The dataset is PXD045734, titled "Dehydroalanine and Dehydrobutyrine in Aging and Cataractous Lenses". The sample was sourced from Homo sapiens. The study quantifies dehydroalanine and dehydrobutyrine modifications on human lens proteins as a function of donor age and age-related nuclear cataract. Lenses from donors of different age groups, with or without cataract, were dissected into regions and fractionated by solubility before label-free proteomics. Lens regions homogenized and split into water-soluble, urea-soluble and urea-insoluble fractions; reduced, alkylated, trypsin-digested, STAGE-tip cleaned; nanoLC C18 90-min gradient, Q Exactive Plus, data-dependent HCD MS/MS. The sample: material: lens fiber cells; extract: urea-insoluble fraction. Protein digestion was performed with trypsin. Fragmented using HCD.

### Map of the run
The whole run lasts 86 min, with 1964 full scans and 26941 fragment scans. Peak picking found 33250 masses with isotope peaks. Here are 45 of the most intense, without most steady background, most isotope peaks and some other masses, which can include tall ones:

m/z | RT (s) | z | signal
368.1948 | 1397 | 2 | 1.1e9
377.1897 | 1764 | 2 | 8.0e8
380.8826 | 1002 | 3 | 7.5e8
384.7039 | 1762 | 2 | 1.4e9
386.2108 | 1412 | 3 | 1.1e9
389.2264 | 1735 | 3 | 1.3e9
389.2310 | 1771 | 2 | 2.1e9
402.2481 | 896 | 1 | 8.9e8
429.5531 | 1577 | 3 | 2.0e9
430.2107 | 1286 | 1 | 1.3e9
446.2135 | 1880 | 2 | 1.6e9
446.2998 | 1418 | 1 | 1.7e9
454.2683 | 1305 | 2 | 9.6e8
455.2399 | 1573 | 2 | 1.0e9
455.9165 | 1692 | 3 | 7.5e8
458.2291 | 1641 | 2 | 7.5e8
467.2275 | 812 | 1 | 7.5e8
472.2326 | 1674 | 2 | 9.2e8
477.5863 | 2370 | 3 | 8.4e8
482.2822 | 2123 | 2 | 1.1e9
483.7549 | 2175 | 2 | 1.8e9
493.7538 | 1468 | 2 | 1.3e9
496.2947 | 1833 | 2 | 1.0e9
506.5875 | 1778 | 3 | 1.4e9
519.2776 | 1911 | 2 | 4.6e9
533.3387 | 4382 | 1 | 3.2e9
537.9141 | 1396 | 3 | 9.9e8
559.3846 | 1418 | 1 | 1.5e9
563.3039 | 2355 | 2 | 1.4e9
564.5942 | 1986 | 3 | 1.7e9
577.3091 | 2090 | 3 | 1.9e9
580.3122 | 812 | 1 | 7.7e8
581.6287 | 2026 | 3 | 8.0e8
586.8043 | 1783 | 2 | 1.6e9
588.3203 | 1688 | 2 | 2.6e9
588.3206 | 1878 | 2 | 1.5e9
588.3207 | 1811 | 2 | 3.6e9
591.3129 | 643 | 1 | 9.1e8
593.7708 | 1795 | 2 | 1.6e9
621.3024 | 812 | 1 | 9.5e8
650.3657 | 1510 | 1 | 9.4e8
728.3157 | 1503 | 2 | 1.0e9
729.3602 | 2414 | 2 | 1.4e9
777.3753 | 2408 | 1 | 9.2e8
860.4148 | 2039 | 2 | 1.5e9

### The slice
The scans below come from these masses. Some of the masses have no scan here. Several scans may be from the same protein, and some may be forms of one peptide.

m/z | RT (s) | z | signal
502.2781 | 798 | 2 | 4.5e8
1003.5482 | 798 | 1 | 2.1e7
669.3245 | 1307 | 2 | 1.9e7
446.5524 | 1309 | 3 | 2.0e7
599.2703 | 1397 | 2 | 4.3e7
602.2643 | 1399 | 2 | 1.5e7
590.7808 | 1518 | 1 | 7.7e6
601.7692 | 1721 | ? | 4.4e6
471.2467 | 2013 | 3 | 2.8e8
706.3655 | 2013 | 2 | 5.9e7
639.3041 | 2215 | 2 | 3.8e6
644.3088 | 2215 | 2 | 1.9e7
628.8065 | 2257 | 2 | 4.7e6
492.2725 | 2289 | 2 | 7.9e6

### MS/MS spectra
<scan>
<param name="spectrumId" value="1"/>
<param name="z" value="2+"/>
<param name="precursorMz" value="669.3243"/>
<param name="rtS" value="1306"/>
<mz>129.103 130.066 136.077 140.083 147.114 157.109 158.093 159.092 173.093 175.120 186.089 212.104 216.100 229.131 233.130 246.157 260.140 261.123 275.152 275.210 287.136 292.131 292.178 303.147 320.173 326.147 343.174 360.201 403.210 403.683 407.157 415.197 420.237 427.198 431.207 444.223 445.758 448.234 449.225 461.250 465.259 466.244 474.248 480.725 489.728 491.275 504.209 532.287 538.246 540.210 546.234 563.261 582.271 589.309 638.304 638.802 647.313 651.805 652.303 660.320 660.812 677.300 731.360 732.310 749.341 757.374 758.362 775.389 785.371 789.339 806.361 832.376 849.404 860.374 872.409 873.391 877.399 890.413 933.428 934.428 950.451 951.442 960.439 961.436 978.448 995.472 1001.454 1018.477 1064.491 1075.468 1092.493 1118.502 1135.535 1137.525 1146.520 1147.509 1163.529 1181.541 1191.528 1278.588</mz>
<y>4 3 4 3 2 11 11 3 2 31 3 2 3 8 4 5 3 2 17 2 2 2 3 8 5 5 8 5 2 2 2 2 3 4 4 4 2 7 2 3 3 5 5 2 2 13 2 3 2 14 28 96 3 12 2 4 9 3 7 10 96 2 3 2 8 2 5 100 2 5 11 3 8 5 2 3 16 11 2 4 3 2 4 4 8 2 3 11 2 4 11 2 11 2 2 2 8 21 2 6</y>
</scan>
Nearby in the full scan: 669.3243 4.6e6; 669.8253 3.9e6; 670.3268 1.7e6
Interpretation: RYQDWGATNAR (almost certain)
What each peak is: [(175.120, "y1"), (246.157, "y2"), (360.201, "y3"), (461.250, "y4"), (532.287, "y5"), (589.309, "y6"), (775.389, "y7"), (890.413, "y8"), (1018.477, "y9"), (1181.541, "y10"), (320.173, "b2"), (448.234, "b3"), (563.261, "b4"), (749.341, "b5"), (806.361, "b6"), (403.683, "b6++"), (877.399, "b7"), (978.448, "b8"), (489.728, "b8++"), (1092.493, "b9"), (1163.529, "b10"), (582.271, "b10++"), (157.109, "y1-H2O"), (158.093, "y1-NH3"), (229.131, "y2-NH3"), (343.174, "y3-NH3"), (444.223, "y4-NH3"), (757.374, "y7-H2O"), (758.362, "y7-NH3"), (872.409, "y8-H2O"), (873.391, "y8-NH3"), (1001.454, "y9-NH3"), (303.147, "b2-NH3"), (431.207, "b3-NH3"), (546.234, "b4-NH3"), (732.310, "b5-NH3"), (789.339, "b6-NH3"), (860.374, "b7-NH3"), (960.439, "b8-H2O"), (480.725, "b8-H2O++"), (1075.468, "b9-NH3"), (292.178, "a2"), (420.237, "a3"), (849.404, "a7"), (950.451, "a8"), (1064.491, "a9"), (1135.535, "a10"), (660.320, "p-H2O++"), (660.812, "p-NH3++"), (173.093, "internal AT"), (186.089, "internal NA"), (216.100, "internal TN"), (287.136, "internal ATN"), (292.131, "internal YQ"), (407.157, "internal YQD"), (136.077, "Y immonium"), (159.092, "W immonium"), (961.436, "b8-H2O iso1")]

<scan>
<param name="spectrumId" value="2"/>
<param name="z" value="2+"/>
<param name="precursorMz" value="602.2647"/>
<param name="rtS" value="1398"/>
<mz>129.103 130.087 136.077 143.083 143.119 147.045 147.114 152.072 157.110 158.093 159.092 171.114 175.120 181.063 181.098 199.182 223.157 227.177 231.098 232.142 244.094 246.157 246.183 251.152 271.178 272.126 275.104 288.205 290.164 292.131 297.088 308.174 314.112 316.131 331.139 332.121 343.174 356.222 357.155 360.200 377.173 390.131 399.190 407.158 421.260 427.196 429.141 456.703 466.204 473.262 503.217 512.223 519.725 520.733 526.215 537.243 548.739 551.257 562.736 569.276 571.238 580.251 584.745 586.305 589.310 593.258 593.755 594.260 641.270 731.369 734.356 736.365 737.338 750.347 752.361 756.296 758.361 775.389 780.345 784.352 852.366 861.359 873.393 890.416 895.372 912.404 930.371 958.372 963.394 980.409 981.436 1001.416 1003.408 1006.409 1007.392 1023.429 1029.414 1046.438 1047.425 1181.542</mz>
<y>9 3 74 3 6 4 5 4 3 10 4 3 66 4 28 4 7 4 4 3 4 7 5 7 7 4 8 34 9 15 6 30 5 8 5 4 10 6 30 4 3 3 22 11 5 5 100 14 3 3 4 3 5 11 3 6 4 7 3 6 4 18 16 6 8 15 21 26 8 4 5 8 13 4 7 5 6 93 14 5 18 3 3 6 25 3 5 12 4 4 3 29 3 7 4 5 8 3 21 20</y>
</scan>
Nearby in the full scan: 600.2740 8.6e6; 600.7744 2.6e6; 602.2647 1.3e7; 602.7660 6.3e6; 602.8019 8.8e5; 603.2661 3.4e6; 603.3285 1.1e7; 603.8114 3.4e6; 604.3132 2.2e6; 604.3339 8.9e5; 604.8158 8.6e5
Against scan 1, the neutral mass is about 134.12 Da lighter. Recurring here: that scan's y1, y2, y3, y6 and y7. Moved by the same mass: that scan's b4 to 429.141 (b3 here), b9 to 958.372 (b8 here), b10 to 1029.414 (b9 here).
Interpretation: YQDWGATNAR and a sodium ion in place of a proton (+21.982 Da), position not fixed by the fragments (highly likely)
What each peak is: [(175.120, "y1"), (246.157, "y2"), (360.200, "y3"), (589.310, "y6"), (775.389, "y7"), (912.404, "y8"), (456.703, "y8++"), (520.733, "y9++"), (292.131, "b2"), (429.141, "b3"), (958.372, "b8"), (1029.414, "b9"), (157.110, "y1-H2O"), (158.093, "y1-NH3"), (343.174, "y3-NH3"), (758.361, "y7-NH3"), (895.372, "y8-NH3"), (1023.429, "y9-NH3"), (512.223, "y9-NH3++"), (275.104, "b2-NH3"), (1001.416, "a9"), (593.258, "p-H2O++"), (593.755, "p-NH3++"), (136.077, "Y immonium"), (159.092, "W immonium"), (594.260, "p-NH3++ iso1")]

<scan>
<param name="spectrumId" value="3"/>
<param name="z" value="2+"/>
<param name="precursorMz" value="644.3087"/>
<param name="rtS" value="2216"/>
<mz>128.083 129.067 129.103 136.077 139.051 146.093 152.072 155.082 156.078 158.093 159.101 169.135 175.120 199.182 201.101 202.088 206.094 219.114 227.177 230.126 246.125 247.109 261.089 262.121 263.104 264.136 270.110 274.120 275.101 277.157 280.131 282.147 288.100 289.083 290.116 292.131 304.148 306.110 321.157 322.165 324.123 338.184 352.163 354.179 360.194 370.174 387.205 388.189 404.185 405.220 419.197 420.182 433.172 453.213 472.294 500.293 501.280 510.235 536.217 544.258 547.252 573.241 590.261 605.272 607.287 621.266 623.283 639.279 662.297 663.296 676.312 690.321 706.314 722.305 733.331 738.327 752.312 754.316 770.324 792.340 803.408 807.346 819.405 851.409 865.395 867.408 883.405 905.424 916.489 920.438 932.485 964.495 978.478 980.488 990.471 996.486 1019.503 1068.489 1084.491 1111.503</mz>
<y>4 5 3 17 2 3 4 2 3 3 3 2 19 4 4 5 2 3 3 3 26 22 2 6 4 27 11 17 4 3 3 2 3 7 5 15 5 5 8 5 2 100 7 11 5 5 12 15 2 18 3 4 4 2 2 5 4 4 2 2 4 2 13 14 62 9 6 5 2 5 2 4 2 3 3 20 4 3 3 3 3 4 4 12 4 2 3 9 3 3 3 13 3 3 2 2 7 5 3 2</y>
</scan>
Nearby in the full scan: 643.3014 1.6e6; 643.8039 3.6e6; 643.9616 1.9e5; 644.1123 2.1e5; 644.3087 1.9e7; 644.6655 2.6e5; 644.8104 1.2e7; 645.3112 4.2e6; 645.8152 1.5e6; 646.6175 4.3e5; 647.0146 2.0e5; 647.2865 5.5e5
Interpretation: QYLLM[Dioxidation]PGDYR (highly likely)
What each peak is: [(175.120, "y1"), (338.184, "y2"), (453.213, "y3"), (510.235, "y4"), (607.287, "y5"), (304.148, "y5++"), (770.324, "y6"), (883.405, "y7"), (996.486, "y8"), (292.131, "b2"), (405.220, "b3"), (158.093, "y1-NH3"), (321.157, "y2-NH3"), (590.261, "y5-NH3"), (752.312, "y6-H2O"), (865.395, "y7-H2O"), (978.478, "y8-H2O"), (274.120, "b2-H2O"), (275.101, "b2-NH3"), (387.205, "b3-H2O"), (388.189, "b3-NH3"), (500.293, "b4-H2O"), (501.280, "b4-NH3"), (264.136, "a2"), (155.082, "internal PG"), (199.182, "internal LL-CO"), (227.177, "internal LL"), (270.110, "internal PGD"), (277.157, "internal YL"), (433.172, "internal PGDY"), (136.077, "Y immonium")]

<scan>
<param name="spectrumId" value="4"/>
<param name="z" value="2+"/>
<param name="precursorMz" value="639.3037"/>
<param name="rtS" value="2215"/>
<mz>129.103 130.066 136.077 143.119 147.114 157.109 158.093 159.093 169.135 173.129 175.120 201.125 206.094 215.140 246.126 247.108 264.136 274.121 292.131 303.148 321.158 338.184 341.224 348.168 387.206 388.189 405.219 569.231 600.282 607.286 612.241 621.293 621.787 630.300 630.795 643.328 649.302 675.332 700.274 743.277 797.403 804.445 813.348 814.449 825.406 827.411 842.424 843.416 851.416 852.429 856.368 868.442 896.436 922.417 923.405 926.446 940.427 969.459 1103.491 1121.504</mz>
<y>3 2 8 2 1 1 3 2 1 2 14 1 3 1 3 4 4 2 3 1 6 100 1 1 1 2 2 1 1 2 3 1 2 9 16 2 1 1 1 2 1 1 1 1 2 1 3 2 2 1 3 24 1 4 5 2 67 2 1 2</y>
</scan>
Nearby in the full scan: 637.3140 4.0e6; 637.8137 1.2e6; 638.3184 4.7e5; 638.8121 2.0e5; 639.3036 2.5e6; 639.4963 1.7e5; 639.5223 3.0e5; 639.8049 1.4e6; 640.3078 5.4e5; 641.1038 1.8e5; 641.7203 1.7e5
Interpretation: unknown

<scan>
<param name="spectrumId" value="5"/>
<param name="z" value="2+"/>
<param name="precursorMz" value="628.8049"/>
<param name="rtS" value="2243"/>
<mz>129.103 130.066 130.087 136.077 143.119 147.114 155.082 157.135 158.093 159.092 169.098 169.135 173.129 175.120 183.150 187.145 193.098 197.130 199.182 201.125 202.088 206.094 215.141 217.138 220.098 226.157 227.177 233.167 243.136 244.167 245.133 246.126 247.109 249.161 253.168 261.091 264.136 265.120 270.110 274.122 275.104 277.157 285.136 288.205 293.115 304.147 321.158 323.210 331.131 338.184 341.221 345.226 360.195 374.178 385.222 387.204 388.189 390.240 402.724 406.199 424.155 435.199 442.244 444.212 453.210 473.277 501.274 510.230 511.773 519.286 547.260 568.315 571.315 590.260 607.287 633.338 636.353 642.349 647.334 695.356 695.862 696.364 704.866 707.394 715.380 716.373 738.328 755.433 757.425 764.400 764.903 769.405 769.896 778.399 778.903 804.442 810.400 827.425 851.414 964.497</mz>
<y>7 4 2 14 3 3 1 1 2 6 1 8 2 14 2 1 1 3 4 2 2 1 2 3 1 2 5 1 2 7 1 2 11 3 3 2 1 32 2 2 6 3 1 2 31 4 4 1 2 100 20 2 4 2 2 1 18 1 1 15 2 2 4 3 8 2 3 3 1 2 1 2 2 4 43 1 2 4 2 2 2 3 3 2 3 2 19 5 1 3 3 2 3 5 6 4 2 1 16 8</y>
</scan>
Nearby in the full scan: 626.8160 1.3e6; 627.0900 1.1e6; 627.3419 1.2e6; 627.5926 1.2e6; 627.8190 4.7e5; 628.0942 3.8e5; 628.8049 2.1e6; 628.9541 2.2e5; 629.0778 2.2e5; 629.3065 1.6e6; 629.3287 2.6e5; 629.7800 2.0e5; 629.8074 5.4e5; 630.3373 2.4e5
Compared with scan 3, this peptide measures about 31.01 Da lighter. Shared peaks include that scan's y1, y2, y3, y4, y5 and y5++.
Interpretation: Q[Deamidated]YLLMPGDYR (almost certain)
What each peak is: [(175.120, "y1"), (338.184, "y2"), (453.210, "y3"), (510.230, "y4"), (607.287, "y5"), (304.147, "y5++"), (738.328, "y6"), (851.414, "y7"), (964.497, "y8"), (293.115, "b2"), (406.199, "b3"), (519.286, "b4"), (158.093, "y1-NH3"), (321.158, "y2-NH3"), (435.199, "y3-H2O"), (590.260, "y5-NH3"), (275.104, "b2-H2O"), (388.189, "b3-H2O"), (501.274, "b4-H2O"), (265.120, "a2"), (155.082, "internal PG"), (199.182, "internal LL-CO"), (217.138, "internal LM-CO"), (227.177, "internal LL"), (245.133, "internal LM"), (249.161, "internal YL-CO"), (270.110, "internal PGD"), (277.157, "internal YL"), (390.240, "internal YLL"), (136.077, "Y immonium")]

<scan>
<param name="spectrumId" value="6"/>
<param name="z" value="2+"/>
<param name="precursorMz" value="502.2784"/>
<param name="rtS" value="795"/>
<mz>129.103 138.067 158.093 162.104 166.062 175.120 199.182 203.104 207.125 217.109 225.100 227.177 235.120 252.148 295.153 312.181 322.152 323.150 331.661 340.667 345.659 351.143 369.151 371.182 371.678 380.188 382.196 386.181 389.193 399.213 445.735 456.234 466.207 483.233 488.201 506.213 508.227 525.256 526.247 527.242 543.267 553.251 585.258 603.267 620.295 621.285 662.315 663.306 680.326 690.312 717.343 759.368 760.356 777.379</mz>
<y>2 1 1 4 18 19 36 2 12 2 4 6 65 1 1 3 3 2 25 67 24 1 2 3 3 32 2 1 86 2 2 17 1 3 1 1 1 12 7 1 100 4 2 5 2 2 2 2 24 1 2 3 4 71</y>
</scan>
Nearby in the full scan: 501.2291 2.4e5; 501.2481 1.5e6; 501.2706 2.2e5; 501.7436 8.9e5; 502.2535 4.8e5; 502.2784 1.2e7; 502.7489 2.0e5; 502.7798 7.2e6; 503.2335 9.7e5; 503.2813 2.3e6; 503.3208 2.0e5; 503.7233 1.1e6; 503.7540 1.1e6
Interpretation: LIPHSGSHR (almost certain)
What each peak is: [(175.120, "y1"), (312.181, "y2"), (399.213, "y3"), (456.234, "y4"), (543.267, "y5"), (680.326, "y6"), (340.667, "y6++"), (777.379, "y7"), (389.193, "y7++"), (445.735, "y8++"), (227.177, "b2"), (158.093, "y1-NH3"), (295.153, "y2-NH3"), (525.256, "y5-H2O"), (662.315, "y6-H2O"), (663.306, "y6-NH3"), (331.661, "y6-H2O++"), (759.368, "y7-H2O"), (760.356, "y7-NH3"), (380.188, "y7-H2O++"), (199.182, "a2"), (207.125, "internal PH-CO"), (225.100, "internal HS"), (235.120, "internal PH"), (322.152, "internal PHS"), (369.151, "internal HSGS"), (466.207, "internal PHSGS"), (603.267, "internal PHSGSH")]

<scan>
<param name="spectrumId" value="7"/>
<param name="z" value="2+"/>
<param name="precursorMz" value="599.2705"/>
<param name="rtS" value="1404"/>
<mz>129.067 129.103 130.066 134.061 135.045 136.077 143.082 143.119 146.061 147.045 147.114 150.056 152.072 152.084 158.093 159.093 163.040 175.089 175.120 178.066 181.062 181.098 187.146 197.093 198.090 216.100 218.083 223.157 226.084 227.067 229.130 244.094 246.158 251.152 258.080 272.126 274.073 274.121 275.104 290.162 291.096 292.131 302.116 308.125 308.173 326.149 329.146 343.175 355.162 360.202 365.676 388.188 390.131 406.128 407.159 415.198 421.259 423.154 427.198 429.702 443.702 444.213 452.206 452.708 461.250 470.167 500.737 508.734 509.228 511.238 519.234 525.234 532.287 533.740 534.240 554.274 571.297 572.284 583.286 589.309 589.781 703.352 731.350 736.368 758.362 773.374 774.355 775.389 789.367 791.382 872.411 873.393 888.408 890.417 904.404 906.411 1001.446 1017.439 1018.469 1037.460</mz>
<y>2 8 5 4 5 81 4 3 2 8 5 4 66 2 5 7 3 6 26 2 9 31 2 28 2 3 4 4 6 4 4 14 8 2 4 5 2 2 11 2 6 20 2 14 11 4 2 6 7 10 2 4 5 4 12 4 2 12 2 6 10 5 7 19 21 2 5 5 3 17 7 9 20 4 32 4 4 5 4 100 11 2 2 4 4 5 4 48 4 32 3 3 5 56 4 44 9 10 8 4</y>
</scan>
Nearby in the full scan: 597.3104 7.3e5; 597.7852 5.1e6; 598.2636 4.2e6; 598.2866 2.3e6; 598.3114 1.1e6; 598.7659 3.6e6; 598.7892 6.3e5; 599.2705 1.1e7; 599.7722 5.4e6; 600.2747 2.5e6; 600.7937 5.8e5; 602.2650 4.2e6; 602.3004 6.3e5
Interpretation: unknown

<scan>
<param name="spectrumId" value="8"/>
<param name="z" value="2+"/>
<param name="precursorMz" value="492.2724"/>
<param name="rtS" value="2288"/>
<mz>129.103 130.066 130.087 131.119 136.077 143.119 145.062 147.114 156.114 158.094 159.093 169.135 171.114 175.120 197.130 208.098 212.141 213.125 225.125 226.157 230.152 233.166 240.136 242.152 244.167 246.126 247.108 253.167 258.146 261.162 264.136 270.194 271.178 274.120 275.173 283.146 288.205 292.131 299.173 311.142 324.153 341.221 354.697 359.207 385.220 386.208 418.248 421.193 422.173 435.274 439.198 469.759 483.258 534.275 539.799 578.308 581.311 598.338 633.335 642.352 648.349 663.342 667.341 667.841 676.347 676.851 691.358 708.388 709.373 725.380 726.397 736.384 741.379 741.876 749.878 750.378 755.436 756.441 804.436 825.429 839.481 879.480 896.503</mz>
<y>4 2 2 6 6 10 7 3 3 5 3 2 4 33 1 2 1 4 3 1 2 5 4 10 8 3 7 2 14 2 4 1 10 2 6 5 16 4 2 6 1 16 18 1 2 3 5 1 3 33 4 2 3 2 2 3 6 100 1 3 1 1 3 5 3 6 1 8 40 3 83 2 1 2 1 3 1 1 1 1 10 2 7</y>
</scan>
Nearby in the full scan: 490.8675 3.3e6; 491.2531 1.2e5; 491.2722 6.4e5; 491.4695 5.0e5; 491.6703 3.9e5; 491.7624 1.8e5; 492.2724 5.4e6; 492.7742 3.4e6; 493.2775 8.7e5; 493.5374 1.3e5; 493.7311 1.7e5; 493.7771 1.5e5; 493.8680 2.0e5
Interpretation: SGLQYFLR (almost certain)
What each peak is: [(175.120, "y1"), (288.205, "y2"), (435.274, "y3"), (598.338, "y4"), (726.397, "y5"), (839.481, "y6"), (896.503, "y7"), (145.062, "b2"), (258.146, "b3"), (386.208, "b4"), (158.094, "y1-NH3"), (270.194, "y2-H2O"), (271.178, "y2-NH3"), (418.248, "y3-NH3"), (581.311, "y4-NH3"), (709.373, "y5-NH3"), (879.480, "y7-NH3"), (240.136, "b3-H2O"), (230.152, "a3"), (143.119, "internal GL-CO"), (171.114, "internal GL"), (233.166, "internal FL-CO"), (242.152, "internal LQ"), (261.162, "internal FL"), (264.136, "internal QY-CO"), (283.146, "internal YF-CO"), (292.131, "internal QY"), (299.173, "internal GLQ"), (311.142, "internal YF"), (439.198, "internal QYF"), (136.077, "Y immonium")]

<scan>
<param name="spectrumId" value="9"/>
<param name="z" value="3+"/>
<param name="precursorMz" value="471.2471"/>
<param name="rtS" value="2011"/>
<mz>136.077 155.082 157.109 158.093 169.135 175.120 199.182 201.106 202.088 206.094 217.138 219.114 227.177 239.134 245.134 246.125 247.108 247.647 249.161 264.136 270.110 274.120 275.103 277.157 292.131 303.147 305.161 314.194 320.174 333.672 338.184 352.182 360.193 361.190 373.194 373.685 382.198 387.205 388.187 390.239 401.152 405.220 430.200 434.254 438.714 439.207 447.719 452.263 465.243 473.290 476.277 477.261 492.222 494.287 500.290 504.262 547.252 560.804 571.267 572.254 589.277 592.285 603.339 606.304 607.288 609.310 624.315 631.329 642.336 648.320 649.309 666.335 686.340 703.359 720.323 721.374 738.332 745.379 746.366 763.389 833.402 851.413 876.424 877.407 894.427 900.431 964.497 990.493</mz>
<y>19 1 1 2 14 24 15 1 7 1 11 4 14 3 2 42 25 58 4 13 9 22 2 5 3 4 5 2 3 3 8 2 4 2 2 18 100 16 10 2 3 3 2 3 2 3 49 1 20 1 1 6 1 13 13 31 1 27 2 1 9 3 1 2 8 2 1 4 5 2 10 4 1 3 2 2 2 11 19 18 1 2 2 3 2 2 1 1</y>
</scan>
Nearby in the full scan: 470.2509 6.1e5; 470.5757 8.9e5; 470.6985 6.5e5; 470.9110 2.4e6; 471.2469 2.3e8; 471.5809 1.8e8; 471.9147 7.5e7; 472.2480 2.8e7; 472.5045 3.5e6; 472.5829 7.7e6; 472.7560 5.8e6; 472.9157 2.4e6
Compared with scan 3, the neutral mass is about 124.12 Da heavier. Shared peaks include scan 3's b2, b3 and y1. Moved by the same mass: that scan's y6 to 894.427 (y7 here).
Interpretation: QYLLMPGDYRR (almost certain)
What each peak is: [(175.120, "y1"), (494.287, "y3"), (247.647, "y3++"), (609.310, "y4"), (305.161, "y4++"), (666.335, "y5"), (333.672, "y5++"), (763.389, "y6"), (382.198, "y6++"), (894.427, "y7"), (447.719, "y7++"), (504.262, "y8++"), (560.804, "y9++"), (642.336, "y10++"), (292.131, "b2"), (405.220, "b3"), (157.109, "y1-H2O"), (158.093, "y1-NH3"), (314.194, "y2-NH3"), (476.277, "y3-H2O"), (477.261, "y3-NH3"), (239.134, "y3-NH3++"), (592.285, "y4-NH3"), (648.320, "y5-H2O"), (649.309, "y5-NH3"), (745.379, "y6-H2O"), (746.366, "y6-NH3"), (373.194, "y6-H2O++"), (373.685, "y6-NH3++"), (876.424, "y7-H2O"), (877.407, "y7-NH3"), (438.714, "y7-H2O++"), (439.207, "y7-NH3++"), (990.493, "y8-NH3"), (274.120, "b2-H2O"), (275.103, "b2-NH3"), (387.205, "b3-H2O"), (388.187, "b3-NH3"), (500.290, "b4-H2O"), (631.329, "b5-H2O"), (900.431, "b8-H2O"), (264.136, "a2"), (465.243, "p-H2O+++"), (155.082, "internal PG"), (199.182, "internal LL-CO"), (217.138, "internal LM-CO"), (227.177, "internal LL"), (245.134, "internal LM"), (249.161, "internal YL-CO"), (270.110, "internal PGD"), (277.157, "internal YL"), (320.174, "internal YR"), (390.239, "internal YLL"), (401.152, "internal MPGD"), (492.222, "internal GDYR"), (589.277, "internal PGDYR"), (136.077, "Y immonium")]

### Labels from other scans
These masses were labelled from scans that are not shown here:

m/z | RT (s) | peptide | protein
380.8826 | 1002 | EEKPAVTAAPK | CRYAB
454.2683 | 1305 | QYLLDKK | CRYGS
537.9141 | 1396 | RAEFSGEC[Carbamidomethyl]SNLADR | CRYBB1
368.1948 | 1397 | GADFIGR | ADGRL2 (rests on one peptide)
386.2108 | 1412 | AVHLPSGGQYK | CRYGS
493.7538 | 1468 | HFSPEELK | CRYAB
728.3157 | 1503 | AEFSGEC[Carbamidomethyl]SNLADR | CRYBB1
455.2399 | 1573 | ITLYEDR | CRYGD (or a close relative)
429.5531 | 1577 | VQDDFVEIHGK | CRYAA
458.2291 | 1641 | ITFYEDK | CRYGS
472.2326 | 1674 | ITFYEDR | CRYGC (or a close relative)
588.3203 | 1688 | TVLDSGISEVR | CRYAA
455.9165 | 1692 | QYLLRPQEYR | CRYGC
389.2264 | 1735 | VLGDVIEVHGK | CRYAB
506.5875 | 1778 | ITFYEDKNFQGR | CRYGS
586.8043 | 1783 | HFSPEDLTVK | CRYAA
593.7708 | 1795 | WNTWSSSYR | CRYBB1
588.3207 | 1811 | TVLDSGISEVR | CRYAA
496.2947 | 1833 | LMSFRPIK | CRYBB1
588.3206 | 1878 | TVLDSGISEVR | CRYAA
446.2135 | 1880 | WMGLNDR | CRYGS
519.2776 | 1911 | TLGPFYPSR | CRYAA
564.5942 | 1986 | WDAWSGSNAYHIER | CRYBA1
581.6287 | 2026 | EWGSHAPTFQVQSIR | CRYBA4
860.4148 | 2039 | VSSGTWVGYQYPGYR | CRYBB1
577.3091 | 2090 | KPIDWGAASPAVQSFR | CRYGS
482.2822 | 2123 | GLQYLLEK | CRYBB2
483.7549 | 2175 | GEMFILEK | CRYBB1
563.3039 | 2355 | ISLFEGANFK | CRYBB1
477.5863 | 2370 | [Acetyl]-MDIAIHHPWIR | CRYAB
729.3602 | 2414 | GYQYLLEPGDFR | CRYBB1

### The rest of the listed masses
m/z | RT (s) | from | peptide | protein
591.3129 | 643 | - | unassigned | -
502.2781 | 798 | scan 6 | LIPHSGSHR | CRYGD
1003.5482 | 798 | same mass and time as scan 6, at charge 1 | LIPHSGSHR | CRYGD
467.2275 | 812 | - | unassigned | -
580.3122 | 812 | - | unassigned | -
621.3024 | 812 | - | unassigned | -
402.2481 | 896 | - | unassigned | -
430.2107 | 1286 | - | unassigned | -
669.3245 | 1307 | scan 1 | RYQDWGATNAR | CRYGD
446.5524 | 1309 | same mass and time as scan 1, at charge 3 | RYQDWGATNAR | CRYGD
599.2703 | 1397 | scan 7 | unassigned | -
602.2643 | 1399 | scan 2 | YQDWGATNAR plus a sodium ion in place of a proton (+21.982 Da), site not determined | CRYGD
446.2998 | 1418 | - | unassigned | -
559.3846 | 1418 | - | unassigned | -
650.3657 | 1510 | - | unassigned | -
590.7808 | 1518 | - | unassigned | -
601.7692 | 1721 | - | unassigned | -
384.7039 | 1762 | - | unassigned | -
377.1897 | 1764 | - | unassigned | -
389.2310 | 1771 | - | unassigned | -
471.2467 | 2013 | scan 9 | QYLLMPGDYRR | CRYGD
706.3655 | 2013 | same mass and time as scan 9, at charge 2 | QYLLMPGDYRR | CRYGD
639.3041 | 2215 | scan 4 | unassigned | -
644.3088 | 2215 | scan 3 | QYLLM[Dioxidation]PGDYR | CRYGD
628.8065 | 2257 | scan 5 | Q[Deamidated]YLLMPGDYR | CRYGD
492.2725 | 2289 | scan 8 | SGLQYFLR | CRYGD
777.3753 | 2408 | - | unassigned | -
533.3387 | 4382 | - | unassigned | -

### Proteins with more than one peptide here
- Scans 1, 2, 3, 5, 6, 8 and 9: 6 peptides of Gamma-crystallin D (CRYGD, P07320). These scans cover residues 52-59, 81-89 and 143-163 of its 174 residues.